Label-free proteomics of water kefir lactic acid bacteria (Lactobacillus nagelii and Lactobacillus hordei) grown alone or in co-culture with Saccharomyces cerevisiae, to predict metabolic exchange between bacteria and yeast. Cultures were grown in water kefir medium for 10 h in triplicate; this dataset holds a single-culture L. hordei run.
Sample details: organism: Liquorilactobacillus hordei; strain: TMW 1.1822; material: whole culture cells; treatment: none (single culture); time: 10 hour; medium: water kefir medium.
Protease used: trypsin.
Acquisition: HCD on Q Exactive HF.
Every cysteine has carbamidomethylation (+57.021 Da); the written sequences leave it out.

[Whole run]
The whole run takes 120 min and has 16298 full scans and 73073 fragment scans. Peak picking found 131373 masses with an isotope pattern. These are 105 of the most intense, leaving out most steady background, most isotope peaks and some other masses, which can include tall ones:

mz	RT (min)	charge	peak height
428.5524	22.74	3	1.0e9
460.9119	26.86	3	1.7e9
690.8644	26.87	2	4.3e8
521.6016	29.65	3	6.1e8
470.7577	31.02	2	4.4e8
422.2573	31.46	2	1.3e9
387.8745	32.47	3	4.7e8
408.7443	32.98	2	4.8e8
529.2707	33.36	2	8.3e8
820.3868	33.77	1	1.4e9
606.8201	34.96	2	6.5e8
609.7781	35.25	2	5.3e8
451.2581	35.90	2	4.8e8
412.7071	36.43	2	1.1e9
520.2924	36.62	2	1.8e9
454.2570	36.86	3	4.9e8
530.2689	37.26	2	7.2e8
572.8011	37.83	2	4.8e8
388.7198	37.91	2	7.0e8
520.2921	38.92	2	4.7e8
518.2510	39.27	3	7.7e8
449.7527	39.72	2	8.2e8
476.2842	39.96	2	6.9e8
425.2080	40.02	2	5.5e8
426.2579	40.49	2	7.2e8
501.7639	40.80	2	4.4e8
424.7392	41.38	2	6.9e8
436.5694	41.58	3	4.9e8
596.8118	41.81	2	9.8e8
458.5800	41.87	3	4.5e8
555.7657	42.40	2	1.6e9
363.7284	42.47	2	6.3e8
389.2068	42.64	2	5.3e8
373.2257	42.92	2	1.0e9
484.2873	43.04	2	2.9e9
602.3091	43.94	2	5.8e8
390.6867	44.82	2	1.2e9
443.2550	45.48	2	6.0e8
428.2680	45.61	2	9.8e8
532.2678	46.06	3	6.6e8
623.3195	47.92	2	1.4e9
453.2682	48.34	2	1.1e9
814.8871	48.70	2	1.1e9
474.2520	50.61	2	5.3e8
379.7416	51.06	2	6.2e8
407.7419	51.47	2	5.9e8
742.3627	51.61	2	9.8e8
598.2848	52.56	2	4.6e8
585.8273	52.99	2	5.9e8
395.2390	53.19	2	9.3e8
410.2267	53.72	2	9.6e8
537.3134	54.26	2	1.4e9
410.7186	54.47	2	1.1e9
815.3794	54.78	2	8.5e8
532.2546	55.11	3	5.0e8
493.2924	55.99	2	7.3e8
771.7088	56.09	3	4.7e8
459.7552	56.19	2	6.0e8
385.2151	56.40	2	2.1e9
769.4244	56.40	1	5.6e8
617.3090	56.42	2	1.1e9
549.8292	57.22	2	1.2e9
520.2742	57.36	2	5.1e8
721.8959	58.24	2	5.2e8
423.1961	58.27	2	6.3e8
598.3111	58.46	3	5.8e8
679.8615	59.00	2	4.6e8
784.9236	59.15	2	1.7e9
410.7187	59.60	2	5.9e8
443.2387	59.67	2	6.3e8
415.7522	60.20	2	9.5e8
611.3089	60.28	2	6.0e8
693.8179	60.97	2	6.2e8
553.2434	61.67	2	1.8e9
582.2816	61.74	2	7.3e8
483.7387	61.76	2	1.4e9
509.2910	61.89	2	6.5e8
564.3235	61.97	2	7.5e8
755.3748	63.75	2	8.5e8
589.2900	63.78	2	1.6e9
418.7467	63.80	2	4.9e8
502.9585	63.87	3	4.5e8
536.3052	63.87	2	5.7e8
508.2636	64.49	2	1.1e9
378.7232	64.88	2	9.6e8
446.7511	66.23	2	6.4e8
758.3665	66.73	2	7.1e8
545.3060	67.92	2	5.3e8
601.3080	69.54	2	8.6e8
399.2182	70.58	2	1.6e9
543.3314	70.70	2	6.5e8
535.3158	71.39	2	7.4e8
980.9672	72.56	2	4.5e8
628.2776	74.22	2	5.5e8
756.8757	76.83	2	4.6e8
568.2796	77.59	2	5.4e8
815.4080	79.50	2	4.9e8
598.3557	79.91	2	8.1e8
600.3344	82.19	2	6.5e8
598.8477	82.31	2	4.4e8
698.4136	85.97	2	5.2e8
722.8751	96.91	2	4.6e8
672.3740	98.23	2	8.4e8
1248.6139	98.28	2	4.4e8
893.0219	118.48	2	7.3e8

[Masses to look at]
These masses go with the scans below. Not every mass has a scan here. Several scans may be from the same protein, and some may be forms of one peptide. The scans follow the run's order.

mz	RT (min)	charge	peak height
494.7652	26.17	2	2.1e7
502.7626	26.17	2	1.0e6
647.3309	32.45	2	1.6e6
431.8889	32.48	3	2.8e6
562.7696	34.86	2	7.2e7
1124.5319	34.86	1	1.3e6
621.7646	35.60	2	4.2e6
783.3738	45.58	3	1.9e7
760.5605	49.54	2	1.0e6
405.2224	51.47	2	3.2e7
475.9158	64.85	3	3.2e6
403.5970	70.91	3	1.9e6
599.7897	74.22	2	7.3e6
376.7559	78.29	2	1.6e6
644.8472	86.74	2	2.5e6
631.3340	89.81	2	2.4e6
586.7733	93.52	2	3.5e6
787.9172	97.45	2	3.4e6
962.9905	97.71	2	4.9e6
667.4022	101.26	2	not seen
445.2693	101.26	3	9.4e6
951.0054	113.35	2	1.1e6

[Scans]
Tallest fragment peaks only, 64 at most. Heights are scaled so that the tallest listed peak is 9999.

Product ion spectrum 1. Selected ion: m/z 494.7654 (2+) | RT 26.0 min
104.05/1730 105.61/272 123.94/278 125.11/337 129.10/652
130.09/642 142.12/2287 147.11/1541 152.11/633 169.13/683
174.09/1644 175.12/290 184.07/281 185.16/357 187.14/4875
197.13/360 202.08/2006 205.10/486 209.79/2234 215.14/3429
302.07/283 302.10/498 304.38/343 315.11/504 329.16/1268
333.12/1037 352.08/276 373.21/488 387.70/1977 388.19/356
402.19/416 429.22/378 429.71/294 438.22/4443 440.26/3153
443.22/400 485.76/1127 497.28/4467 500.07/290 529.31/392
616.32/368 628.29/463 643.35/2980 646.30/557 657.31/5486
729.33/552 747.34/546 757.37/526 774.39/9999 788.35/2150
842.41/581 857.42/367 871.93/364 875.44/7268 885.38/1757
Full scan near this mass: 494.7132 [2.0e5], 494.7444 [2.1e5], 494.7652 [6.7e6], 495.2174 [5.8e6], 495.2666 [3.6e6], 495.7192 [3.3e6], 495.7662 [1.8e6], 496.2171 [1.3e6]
Annotated peaks:
  147.11 y(1) +K
  373.21 y(3) +PE
  529.31 y(4) +R
  643.35 y(5) +N
  774.39 y(6) +M
  387.70 y(6) 2+
  875.44 y(7) +T
  438.22 y(7) 2+
  215.14 b(2) +LT
  616.32 b(5) +MNR
  842.41 b(7) +PE
  129.10 y(1)-H2O
  130.09 y(1)-NH3
  757.37 y(6)-NH3
  429.22 y(7)-H2O 2+
  429.71 y(7)-NH3 2+
  197.13 b(2)-H2O
  187.14 a(2)
  485.76 parent-H2O 2+
  402.19 internal-MNR
  104.05 immonium M
Match: LTMNRPEK
How sure: near certain, 99%
Source protein: 1,4-dihydroxy-2-naphthoyl-CoA synthase (menB, A0A3Q8CAY9, Liquorilactobacillus hordei)

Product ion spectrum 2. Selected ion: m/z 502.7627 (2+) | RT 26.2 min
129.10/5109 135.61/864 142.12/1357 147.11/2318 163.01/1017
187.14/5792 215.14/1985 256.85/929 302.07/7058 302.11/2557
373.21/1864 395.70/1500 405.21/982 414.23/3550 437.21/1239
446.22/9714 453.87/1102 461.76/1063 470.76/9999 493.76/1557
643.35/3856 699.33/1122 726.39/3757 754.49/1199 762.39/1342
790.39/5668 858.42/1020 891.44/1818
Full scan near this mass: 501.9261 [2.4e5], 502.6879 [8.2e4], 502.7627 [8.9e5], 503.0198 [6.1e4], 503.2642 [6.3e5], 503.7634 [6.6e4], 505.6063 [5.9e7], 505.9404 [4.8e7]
Compared with scan 1, this peptide measures about 15.99 Da heavier. Recurring here: that scan's b(2), y(1), y(3) and y(5). Moved by the same mass, divided by the ion's charge: that scan's b(7) to 858.42, y(6) to 790.39, y(6) 2+ to 395.70, y(7) to 891.44, y(7) 2+ to 446.22.
Annotated peaks:
  147.11 y(1) +K
  373.21 y(3) +PE
  643.35 y(5) +NR
  790.39 y(6) +M[Oxidation]
  395.70 y(6) 2+
  891.44 y(7) +T
  446.22 y(7) 2+
  215.14 b(2) +LT
  858.42 b(7)
  129.10 y(1)-H2O
  726.39 y(6)-CH4SO
  414.23 y(7)-CH4SO 2+
  437.21 y(7)-H2O 2+
  187.14 a(2)
  470.76 parent-CH4SO 2+
  493.76 parent-H2O 2+
Match: LTM[Oxidation]NRPEK
How sure: near certain, 99%
Source protein: 1,4-dihydroxy-2-naphthoyl-CoA synthase (menB, A0A3Q8CAY9, Liquorilactobacillus hordei)

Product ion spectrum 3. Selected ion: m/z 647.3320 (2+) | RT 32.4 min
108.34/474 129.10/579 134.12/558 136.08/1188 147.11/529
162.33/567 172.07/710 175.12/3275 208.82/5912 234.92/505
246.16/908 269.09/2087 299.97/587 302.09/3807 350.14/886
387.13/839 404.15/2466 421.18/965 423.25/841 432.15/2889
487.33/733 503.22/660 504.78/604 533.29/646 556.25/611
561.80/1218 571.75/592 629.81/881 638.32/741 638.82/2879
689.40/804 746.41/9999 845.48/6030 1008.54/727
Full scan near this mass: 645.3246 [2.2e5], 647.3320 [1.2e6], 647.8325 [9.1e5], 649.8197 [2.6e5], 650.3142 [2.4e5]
Annotated peaks:
  175.12 y(1) +R
  246.16 y(2) +A
  487.33 y(4) +KI
  689.40 y(6) +SD
  746.41 y(7) +G
  845.48 y(8) +V
  423.25 y(8) 2+
  1008.54 y(9) +Y
  504.78 y(9) 2+
  533.29 y(10) 2+ +G
  561.80 y(11) 2+ +G
  172.07 b(2) +GN
  269.09 b(4)-NH3
  432.15 b(5)-NH3
  638.32 parent-H2O 2+
  638.82 parent-NH3 2+
  136.08 immonium Y
Match: GNGGYVGSDKIAR
How sure: near certain, 99%
Source protein: 1,4-dihydroxy-2-naphthoyl-CoA synthase (menB, A0A3Q8CAY9, Liquorilactobacillus hordei)

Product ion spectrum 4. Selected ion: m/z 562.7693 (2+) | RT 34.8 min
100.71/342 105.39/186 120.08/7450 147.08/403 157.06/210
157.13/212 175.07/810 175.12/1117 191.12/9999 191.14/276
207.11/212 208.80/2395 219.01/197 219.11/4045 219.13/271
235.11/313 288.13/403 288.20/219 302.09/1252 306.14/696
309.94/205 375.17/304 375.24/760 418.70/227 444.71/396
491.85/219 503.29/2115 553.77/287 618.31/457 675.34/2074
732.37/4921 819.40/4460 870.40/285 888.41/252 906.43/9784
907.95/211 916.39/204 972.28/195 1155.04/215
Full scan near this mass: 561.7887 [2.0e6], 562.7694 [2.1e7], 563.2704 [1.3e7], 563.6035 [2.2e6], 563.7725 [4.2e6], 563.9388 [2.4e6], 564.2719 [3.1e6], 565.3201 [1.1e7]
Annotated peaks:
  175.12 y(1) +R
  288.20 y(2) +I
  375.24 y(3) +S
  503.29 y(4) +Q
  618.31 y(5) +D
  675.34 y(6) +G
  732.37 y(7) +G
  819.40 y(8) +S
  906.43 y(9) +S
  219.11 b(2) +AF
  306.14 b(3) +S
  888.41 y(9)-H2O
  444.71 y(9)-H2O 2+
  288.13 b(3)-H2O
  375.17 b(4)-H2O
  191.12 a(2)
  553.77 parent-H2O 2+
  147.08 internal-SS-CO
  157.06 internal-SS-H2O
  175.07 internal-SS
  207.11 internal-FS-CO
  235.11 internal-FS
  120.08 immonium F
Match: AFSSGGDQSIR
How sure: near certain, 99%
Source protein: 1,4-dihydroxy-2-naphthoyl-CoA synthase (menB, A0A3Q8CAY9, Liquorilactobacillus hordei)

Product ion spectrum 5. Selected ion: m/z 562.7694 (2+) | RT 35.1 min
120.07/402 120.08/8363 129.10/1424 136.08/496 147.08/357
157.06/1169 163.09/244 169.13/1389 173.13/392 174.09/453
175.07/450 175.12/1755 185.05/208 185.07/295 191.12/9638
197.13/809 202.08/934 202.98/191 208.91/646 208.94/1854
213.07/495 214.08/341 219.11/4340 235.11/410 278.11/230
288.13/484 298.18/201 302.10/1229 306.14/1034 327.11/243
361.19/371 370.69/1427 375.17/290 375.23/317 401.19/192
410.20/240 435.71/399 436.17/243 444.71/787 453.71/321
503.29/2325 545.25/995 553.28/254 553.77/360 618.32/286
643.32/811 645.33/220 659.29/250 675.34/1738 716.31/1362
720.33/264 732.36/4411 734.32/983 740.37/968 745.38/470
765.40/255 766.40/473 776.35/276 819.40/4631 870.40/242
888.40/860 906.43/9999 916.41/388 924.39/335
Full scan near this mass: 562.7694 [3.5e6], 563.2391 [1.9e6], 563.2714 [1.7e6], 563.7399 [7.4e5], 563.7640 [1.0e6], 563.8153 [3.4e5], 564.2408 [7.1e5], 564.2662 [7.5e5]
The same precursor as scan 4 and at about the same time. The peaks in common include scan 4's y(1), y(3), y(4), y(5), y(6), y(7), y(8) and y(9).
Annotated peaks:
  175.12 y(1) +R
  375.23 y(3) +SI
  503.29 y(4) +Q
  618.32 y(5) +D
  675.34 y(6) +G
  732.36 y(7) +G
  819.40 y(8) +S
  410.20 y(8) 2+
  906.43 y(9) +S
  453.71 y(9) 2+
  219.11 b(2) +AF
  306.14 b(3) +S
  401.19 y(8)-H2O 2+
  444.71 y(9)-H2O 2+
  288.13 b(3)-H2O
  375.17 b(4)-H2O
  191.12 a(2)
  553.77 parent-H2O 2+
  147.08 internal-SS-CO
  157.06 internal-SS-H2O
  175.07 internal-SS
  202.08 internal-SGG
  235.11 internal-FS
  120.08 immonium F
Match: AFSSGGDQSIR
How sure: near certain, 99%
Source protein: 1,4-dihydroxy-2-naphthoyl-CoA synthase (menB, A0A3Q8CAY9, Liquorilactobacillus hordei)

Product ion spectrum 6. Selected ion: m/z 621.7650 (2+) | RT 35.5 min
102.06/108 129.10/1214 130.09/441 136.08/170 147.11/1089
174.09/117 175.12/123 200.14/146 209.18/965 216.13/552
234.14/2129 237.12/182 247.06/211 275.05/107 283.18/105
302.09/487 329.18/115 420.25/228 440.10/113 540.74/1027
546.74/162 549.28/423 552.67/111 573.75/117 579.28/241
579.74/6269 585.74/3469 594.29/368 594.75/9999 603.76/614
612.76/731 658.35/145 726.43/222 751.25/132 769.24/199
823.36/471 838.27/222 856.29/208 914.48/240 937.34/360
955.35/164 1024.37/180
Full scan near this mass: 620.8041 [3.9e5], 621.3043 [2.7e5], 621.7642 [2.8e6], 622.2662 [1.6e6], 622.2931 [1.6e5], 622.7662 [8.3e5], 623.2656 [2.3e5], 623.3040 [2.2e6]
Annotated peaks: no assignments
Match: no peptide assigned

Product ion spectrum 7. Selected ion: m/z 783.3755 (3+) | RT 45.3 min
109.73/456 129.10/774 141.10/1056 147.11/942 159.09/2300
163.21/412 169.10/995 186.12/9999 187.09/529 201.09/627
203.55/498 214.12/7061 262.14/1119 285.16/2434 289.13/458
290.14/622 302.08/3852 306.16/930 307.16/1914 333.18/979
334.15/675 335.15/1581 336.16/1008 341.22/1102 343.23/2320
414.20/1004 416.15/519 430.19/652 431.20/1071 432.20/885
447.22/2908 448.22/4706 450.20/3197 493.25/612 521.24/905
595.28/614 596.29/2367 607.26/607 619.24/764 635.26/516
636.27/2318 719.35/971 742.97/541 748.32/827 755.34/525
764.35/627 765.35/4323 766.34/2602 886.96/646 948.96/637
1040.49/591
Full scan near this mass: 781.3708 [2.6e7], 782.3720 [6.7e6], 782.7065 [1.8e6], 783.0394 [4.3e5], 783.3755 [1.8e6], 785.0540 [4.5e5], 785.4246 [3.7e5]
Annotated peaks: no assignments
Match: unidentified

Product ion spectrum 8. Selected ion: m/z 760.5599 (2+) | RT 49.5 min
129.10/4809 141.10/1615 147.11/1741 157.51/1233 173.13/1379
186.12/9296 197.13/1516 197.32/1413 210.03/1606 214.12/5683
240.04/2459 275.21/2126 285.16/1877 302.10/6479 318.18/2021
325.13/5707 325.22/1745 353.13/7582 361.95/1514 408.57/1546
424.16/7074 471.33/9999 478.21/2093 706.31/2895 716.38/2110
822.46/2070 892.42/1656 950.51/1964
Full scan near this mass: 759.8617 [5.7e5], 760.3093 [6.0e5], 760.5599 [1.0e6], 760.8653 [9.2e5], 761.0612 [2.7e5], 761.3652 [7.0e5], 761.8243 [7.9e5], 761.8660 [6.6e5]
Annotated peaks: no assignments
Match: unidentified

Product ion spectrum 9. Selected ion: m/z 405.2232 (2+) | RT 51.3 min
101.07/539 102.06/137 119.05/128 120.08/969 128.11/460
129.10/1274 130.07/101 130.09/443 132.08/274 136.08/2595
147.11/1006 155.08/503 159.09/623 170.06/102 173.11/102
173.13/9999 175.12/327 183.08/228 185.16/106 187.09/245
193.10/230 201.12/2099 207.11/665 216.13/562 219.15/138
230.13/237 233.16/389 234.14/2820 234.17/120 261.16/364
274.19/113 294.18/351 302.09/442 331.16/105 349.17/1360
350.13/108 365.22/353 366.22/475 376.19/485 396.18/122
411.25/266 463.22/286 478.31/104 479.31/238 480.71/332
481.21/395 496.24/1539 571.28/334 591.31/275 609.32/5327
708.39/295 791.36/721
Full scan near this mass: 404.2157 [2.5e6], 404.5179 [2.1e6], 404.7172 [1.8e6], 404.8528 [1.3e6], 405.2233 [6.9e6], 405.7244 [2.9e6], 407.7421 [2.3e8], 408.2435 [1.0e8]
Annotated peaks:
  147.11 y(1) +K
  294.18 y(2) +F
  609.32 y(5) +SEV
  708.39 y(6) +V
  201.12 b(2) +TV
  129.10 y(1)-H2O
  130.09 y(1)-NH3
  591.31 y(5)-H2O
  173.13 a(2)
  376.19 internal-EVF
  463.22 internal-SEVF
  102.06 immonium E
  120.08 immonium F
Match: TVSEVFK
How sure: toss-up, 55%
Source protein: NAD-dependent malic enzyme (BSQ50_08740, A0A3S6QX65, Liquorilactobacillus nagelii), if the peptide is right

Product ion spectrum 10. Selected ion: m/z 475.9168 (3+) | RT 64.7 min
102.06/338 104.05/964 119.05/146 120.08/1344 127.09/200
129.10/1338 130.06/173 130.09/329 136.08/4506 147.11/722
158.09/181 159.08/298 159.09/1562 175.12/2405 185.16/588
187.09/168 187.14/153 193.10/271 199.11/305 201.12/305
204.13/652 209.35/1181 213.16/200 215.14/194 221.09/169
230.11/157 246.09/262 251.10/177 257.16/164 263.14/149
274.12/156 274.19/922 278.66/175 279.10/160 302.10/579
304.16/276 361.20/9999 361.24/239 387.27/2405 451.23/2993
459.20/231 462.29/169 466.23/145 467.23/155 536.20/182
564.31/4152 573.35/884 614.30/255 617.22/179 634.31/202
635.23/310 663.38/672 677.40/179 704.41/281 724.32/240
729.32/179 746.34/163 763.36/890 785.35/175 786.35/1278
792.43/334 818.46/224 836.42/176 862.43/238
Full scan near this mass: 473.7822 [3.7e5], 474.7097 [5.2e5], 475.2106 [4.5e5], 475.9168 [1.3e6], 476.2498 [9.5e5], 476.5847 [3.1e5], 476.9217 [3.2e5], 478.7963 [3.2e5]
Annotated peaks:
  175.12 y(1) +R
  304.16 y(2) +E
  451.23 y(3) +F
  564.31 y(4) +I
  663.38 y(5) +V
  792.43 y(6) +E
  634.31 b(5)
  763.36 b(6) +E
  862.43 b(7) +V
  158.09 y(1)-NH3
  746.34 b(6)-NH3
  536.20 internal-DYQE
  102.06 immonium E
  120.08 immonium F
  136.08 immonium Y
Match: VKDYQEVIFER
How sure: near certain, 99%
Source protein: 1,4-dihydroxy-2-naphthoyl-CoA synthase (menB, A0A3Q8CAY9, Liquorilactobacillus hordei)

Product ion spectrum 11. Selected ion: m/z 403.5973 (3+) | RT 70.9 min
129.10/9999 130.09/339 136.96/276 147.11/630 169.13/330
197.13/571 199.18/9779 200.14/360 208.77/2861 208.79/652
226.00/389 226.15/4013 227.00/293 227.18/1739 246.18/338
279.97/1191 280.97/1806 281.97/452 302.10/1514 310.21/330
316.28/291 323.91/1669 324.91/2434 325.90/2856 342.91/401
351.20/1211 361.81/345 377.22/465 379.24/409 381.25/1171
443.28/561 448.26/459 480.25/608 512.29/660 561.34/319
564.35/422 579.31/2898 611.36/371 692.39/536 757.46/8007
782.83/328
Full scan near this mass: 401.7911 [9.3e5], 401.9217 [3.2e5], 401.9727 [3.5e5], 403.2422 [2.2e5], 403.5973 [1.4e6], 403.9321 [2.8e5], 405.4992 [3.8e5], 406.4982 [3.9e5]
Annotated peaks:
  147.11 y(1) +K
  246.18 y(2) +V
  377.22 y(3) +M
  448.26 y(4) +A
  561.34 y(5) +I
  757.46 y(7) +PV
  379.24 y(7) 2+
  443.28 y(8) 2+ +K
  227.18 b(2) +II
  129.10 y(1)-H2O
  130.09 y(1)-NH3
  199.18 a(2)
  310.21 internal-PVI
  381.25 internal-PVIA
  512.29 internal-PVIAM
  611.36 internal-PVIAMV
Match: IIPKPVIAMVK
How sure: near certain, 99%
Source protein: 1,4-dihydroxy-2-naphthoyl-CoA synthase (menB, A0A3Q8CAY9, Liquorilactobacillus hordei)

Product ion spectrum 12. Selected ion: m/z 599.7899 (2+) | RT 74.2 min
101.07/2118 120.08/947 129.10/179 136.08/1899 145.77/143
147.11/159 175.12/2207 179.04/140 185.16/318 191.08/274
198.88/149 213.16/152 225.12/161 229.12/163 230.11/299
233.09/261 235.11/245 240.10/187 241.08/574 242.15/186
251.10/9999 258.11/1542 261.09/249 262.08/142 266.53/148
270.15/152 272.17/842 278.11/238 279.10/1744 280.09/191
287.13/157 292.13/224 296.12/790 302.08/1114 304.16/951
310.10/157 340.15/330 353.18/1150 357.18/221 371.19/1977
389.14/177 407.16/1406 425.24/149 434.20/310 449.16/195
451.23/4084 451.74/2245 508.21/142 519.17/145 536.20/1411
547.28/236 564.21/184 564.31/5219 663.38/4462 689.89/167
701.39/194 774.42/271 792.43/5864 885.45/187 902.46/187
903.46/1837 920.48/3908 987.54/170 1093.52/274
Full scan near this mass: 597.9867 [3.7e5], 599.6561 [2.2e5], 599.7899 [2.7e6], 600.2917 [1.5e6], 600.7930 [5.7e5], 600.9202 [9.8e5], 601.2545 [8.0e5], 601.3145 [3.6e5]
Against scan 10, the neutral mass is about 227.16 Da lighter. Shared peaks include that scan's y(1), y(2), y(3), y(4), y(5) and y(6). Shifted by that mass: that scan's b(5) to 407.16 (b(3) here), b(6) to 536.20 (b(4) here).
Annotated peaks:
  175.12 y(1) +R
  304.16 y(2) +E
  451.23 y(3) +F
  564.31 y(4) +I
  663.38 y(5) +V
  792.43 y(6) +E
  920.48 y(7) +Q
  279.10 b(2) +DY
  407.16 b(3) +Q
  536.20 b(4) +E
  287.13 y(2)-NH3
  434.20 y(3)-NH3
  774.42 y(6)-H2O
  903.46 y(7)-NH3
  451.74 y(7)-H2O 2+
  261.09 b(2)-H2O
  389.14 b(3)-H2O
  519.17 b(4)-NH3
  251.10 a(2)
  508.21 a(4)
  185.16 internal-VI-CO
  213.16 internal-VI
  229.12 internal-EV
  230.11 internal-QE-CO
  240.10 internal-QE-H2O
  258.11 internal-QE
  292.13 internal-YQ
  357.18 internal-QEV
  101.07 immonium Q
  120.08 immonium F
  136.08 immonium Y
Match: DYQEVIFER
How sure: near certain, 99%
Source protein: 1,4-dihydroxy-2-naphthoyl-CoA synthase (menB, A0A3Q8CAY9, Liquorilactobacillus hordei)

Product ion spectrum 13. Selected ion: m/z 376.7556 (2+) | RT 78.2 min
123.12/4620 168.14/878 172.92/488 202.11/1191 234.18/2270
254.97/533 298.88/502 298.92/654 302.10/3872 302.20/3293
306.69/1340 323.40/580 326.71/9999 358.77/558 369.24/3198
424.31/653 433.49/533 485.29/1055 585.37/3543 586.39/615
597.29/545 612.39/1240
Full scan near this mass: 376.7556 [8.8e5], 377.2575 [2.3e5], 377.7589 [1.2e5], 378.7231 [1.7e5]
Annotated peaks: no assignments
Match: unknown

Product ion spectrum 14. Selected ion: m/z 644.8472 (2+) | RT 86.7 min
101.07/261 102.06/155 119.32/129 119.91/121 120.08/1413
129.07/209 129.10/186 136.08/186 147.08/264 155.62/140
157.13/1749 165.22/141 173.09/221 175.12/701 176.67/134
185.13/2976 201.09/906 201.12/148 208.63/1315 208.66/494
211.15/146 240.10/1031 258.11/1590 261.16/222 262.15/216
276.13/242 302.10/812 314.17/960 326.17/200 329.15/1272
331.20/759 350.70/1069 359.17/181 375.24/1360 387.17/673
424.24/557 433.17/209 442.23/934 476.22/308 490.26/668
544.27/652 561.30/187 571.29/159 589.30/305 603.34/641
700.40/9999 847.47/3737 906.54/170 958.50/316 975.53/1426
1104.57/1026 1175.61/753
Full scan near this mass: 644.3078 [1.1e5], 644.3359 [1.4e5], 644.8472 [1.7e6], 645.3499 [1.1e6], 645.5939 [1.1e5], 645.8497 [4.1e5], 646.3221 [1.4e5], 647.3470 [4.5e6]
Annotated peaks:
  175.12 y(1) +R
  262.15 y(2) +S
  375.24 y(3) +L
  490.26 y(4) +D
  603.34 y(5) +L
  700.40 y(6) +P
  350.70 y(6) 2+
  847.47 y(7) +F
  424.24 y(7) 2+
  975.53 y(8) +Q
  1104.57 y(9) +E
  1175.61 y(10) +A
  185.13 b(2) +LA
  314.17 b(3) +E
  442.23 b(4) +Q
  589.30 b(5) +F
  958.50 y(8)-NH3
  544.27 y(9)-NH3 2+
  571.29 b(5)-H2O
  157.13 a(2)
  561.30 a(5)
  173.09 internal-AE-CO
  201.09 internal-AE
  201.12 internal-LS
  211.15 internal-PL
  240.10 internal-EQ-H2O
  258.11 internal-EQ
  276.13 internal-QF
  326.17 internal-PLD
  329.15 internal-AEQ
  476.22 internal-AEQF
  101.07 immonium Q
  102.06 immonium E
  120.08 immonium F
Match: LAEQFPLDLSR
How sure: near certain, 99%
Source protein: Esterase (BSQ49_06595, A0A3S6QQC8, Liquorilactobacillus hordei)

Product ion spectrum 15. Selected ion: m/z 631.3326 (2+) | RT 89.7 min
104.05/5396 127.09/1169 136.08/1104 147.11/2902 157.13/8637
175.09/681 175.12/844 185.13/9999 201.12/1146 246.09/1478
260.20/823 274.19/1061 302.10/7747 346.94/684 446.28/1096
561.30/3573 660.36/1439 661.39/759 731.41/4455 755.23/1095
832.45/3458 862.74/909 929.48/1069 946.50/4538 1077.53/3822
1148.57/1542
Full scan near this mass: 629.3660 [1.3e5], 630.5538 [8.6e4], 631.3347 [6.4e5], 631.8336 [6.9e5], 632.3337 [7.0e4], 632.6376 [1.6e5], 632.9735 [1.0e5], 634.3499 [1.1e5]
Annotated peaks:
  147.11 y(1) +K
  260.20 y(2) +I
  446.28 y(3) +W
  561.30 y(4) +D
  660.36 y(5) +V
  731.41 y(6) +A
  832.45 y(7) +T
  946.50 y(8) +N
  1077.53 y(9) +M
  1148.57 y(10) +A
  185.13 b(2) +LA
  929.48 y(8)-NH3
  157.13 a(2)
  246.09 internal-MN
  104.05 immonium M
Match: LAMNTAVDWIK
How sure: near certain, 99%
Source protein: Esterase (BSQ49_06595, A0A3S6QQC8, Liquorilactobacillus hordei)

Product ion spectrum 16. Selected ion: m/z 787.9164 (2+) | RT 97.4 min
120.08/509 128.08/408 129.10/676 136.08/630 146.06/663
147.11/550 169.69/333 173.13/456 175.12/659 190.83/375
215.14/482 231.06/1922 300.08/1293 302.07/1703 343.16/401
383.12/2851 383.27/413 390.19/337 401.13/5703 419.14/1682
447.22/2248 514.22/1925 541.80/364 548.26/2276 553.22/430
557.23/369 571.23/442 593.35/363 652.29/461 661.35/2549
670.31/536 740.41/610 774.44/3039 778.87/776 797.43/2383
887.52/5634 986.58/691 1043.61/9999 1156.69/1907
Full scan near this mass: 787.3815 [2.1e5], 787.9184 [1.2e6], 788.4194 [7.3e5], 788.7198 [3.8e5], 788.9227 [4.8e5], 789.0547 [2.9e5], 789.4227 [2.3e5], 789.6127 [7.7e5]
Annotated peaks:
  147.11 y(1) +K
  390.19 y(4) +AGD
  447.22 y(5) +G
  548.26 y(6) +T
  661.35 y(7) +L
  774.44 y(8) +I
  887.52 y(9) +I
  986.58 y(10) +V
  1043.61 y(11) +G
  1156.69 y(12) +I
  231.06 b(2) +DD
  419.14 b(4) +ST
  129.10 y(1)-H2O
  300.08 b(3)-H2O
  401.13 b(4)-H2O
  514.22 b(5)-H2O
  571.23 b(6)-H2O
  670.31 b(7)-H2O
  215.14 internal-TI
  383.27 internal-IGVI
Match: DDSTIGVIILTGAGDK
How sure: near certain, 99%
Source protein: 1,4-dihydroxy-2-naphthoyl-CoA synthase (menB, A0A3Q8CAY9, Liquorilactobacillus hordei)

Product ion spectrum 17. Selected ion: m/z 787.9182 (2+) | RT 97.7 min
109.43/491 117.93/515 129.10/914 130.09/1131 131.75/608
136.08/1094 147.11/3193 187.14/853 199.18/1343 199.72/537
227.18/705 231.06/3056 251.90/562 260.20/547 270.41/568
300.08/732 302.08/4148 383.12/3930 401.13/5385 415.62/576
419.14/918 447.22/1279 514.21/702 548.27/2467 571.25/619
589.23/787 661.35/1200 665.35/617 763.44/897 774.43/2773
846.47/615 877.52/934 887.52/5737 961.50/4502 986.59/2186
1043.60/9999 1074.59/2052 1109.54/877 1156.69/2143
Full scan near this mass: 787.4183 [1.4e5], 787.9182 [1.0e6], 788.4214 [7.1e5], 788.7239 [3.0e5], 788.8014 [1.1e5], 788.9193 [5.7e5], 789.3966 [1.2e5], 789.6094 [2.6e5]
Same precursor as scan 16 and at about the same time. Shared peaks include that scan's y(5), y(6), y(7), y(8), y(9), y(10), y(11) and y(12).
Annotated peaks:
  147.11 y(1) +K
  447.22 y(5)
  548.27 y(6) +T
  661.35 y(7) +L
  774.43 y(8) +I
  887.52 y(9) +I
  986.59 y(10) +V
  1043.60 y(11) +G
  1156.69 y(12) +I
  231.06 b(2) +DD
  419.14 b(4) +ST
  129.10 y(1)-H2O
  130.09 y(1)-NH3
  300.08 b(3)-H2O
  401.13 b(4)-H2O
  514.21 b(5)-H2O
  199.18 internal-II-CO
  227.18 internal-II
Match: DDSTIGVIILTGAGDK
How sure: near certain, 99%
Source protein: 1,4-dihydroxy-2-naphthoyl-CoA synthase (menB, A0A3Q8CAY9, Liquorilactobacillus hordei)

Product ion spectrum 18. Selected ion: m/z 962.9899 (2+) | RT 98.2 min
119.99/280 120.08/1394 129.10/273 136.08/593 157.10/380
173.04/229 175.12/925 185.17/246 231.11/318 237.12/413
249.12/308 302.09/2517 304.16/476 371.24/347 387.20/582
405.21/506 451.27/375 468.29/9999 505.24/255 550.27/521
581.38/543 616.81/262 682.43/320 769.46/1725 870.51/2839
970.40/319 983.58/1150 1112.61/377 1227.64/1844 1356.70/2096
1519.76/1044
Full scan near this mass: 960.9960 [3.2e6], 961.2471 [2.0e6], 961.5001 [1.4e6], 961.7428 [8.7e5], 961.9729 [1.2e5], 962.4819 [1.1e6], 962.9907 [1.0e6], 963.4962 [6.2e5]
Annotated peaks: no assignments
Match: not identified

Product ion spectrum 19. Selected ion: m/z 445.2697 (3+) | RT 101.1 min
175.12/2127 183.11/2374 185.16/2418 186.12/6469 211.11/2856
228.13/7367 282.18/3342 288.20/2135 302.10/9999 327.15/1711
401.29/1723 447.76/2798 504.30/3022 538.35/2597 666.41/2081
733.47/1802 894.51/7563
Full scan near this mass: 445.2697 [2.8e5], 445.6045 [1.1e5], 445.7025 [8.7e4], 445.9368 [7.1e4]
Annotated peaks:
  175.12 y(1) +R
  288.20 y(2) +I
  401.29 y(3) +L
  538.35 y(4) +H
  666.41 y(5) +Q
  894.51 y(7) +DL
  447.76 y(7) 2+
  504.30 y(8) 2+ +L
  228.13 b(2) +LN
  211.11 b(2)-NH3
Match: LNVLDLQHLIR
How sure: near certain, 99%
Source protein: 1,4-dihydroxy-2-naphthoyl-CoA synthase (menB, A0A3Q8CAY9, Liquorilactobacillus hordei)

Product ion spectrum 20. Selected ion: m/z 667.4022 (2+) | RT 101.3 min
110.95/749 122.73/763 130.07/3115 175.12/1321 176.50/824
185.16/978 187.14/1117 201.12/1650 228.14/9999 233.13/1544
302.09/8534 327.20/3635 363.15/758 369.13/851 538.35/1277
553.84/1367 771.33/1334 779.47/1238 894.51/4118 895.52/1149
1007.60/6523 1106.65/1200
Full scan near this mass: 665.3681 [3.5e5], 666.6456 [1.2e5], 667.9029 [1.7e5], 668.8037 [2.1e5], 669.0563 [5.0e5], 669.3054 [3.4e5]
Same neutral mass as scan 19, in a different charge state and at about the same time. Shared peaks include scan 19's b(2), y(1), y(4) and y(7).
Annotated peaks:
  175.12 y(1) +R
  538.35 y(4) +HLI
  894.51 y(7) +DLQ
  1007.60 y(8) +L
  1106.65 y(9) +V
  553.84 y(9) 2+
  228.14 b(2) +LN
  327.20 b(3) +V
Match: LNVLDLQHLIR
How sure: near certain, 99%
Source protein: 1,4-dihydroxy-2-naphthoyl-CoA synthase (menB, A0A3Q8CAY9, Liquorilactobacillus hordei)

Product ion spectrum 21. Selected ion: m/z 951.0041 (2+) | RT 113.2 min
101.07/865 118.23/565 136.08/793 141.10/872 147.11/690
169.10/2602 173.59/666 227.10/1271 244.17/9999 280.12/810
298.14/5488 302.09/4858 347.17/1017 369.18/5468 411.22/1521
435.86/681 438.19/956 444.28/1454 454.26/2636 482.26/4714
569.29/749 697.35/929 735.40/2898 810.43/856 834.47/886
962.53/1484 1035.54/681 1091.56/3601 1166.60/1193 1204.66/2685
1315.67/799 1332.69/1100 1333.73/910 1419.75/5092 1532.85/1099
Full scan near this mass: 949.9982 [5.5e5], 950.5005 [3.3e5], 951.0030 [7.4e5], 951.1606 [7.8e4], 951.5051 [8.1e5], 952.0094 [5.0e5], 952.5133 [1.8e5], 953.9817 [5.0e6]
Annotated peaks:
  147.11 y(1) +K
  244.17 y(2) +P
  444.28 y(4) +SL
  735.40 y(6) +YQ
  834.47 y(7) +V
  962.53 y(8) +Q
  1091.56 y(9) +E
  1204.66 y(10) +L
  1419.75 y(12) +SQ
  169.10 b(2) +AP
  298.14 b(3) +E
  369.18 b(4) +A
  482.26 b(5) +L
  569.29 b(6) +S
  697.35 b(7) +Q
  810.43 b(8) +L
  1166.60 b(11) +EQV
  141.10 a(2)
  454.26 a(5)
  227.10 internal-PE
  411.22 internal-PEAL
  101.07 immonium Q
  136.08 immonium Y
Match: APEALSQLEQVYQSLPK
How sure: near certain, 99%
Source protein: Esterase (BSQ49_06595, A0A3S6QQC8, Liquorilactobacillus hordei)

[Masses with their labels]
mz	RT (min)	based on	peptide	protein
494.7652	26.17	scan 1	LTMNRPEK	menB
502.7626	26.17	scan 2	LTM[Oxidation]NRPEK	menB
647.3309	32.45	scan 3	GNGGYVGSDKIAR	menB
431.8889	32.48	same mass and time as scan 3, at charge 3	GNGGYVGSDKIAR	menB
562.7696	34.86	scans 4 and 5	AFSSGGDQSIR	menB
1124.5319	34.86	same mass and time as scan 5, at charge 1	AFSSGGDQSIR	menB
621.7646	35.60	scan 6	unknown	-
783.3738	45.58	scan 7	unknown	-
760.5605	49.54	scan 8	unknown	-
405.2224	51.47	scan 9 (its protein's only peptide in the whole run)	TVSEVFK (uncertain)	NAD-dependent malic enzyme (A0A3S6QX65), if the peptide is right (rests on one peptide)
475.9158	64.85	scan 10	VKDYQEVIFER	menB
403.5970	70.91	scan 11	IIPKPVIAMVK	menB
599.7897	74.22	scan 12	DYQEVIFER	menB
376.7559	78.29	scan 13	unknown	-
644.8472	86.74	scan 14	LAEQFPLDLSR	Esterase (A0A3S6QQC8)
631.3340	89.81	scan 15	LAMNTAVDWIK	Esterase (A0A3S6QQC8)
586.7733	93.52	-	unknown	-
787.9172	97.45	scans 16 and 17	DDSTIGVIILTGAGDK	menB
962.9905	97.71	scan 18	unknown	-
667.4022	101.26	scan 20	LNVLDLQHLIR	menB
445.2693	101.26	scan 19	LNVLDLQHLIR	menB
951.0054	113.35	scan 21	APEALSQLEQVYQSLPK	Esterase (A0A3S6QQC8)

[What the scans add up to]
- Scans 1, 2, 3, 4, 5, 10, 11, 12, 16, 17, 19 and 20: 8 peptides of 1,4-dihydroxy-2-naphthoyl-CoA synthase (menB, A0A3Q8CAY9, Liquorilactobacillus hordei). These scans cover residues 11-21, 28-35 and 56-117 of its 275 residues.
- Scans 14, 15 and 21: 3 peptides of Esterase (BSQ49_06595, A0A3S6QQC8, Liquorilactobacillus hordei). These scans cover residues 124-151 and 301-311 of its 313 residues.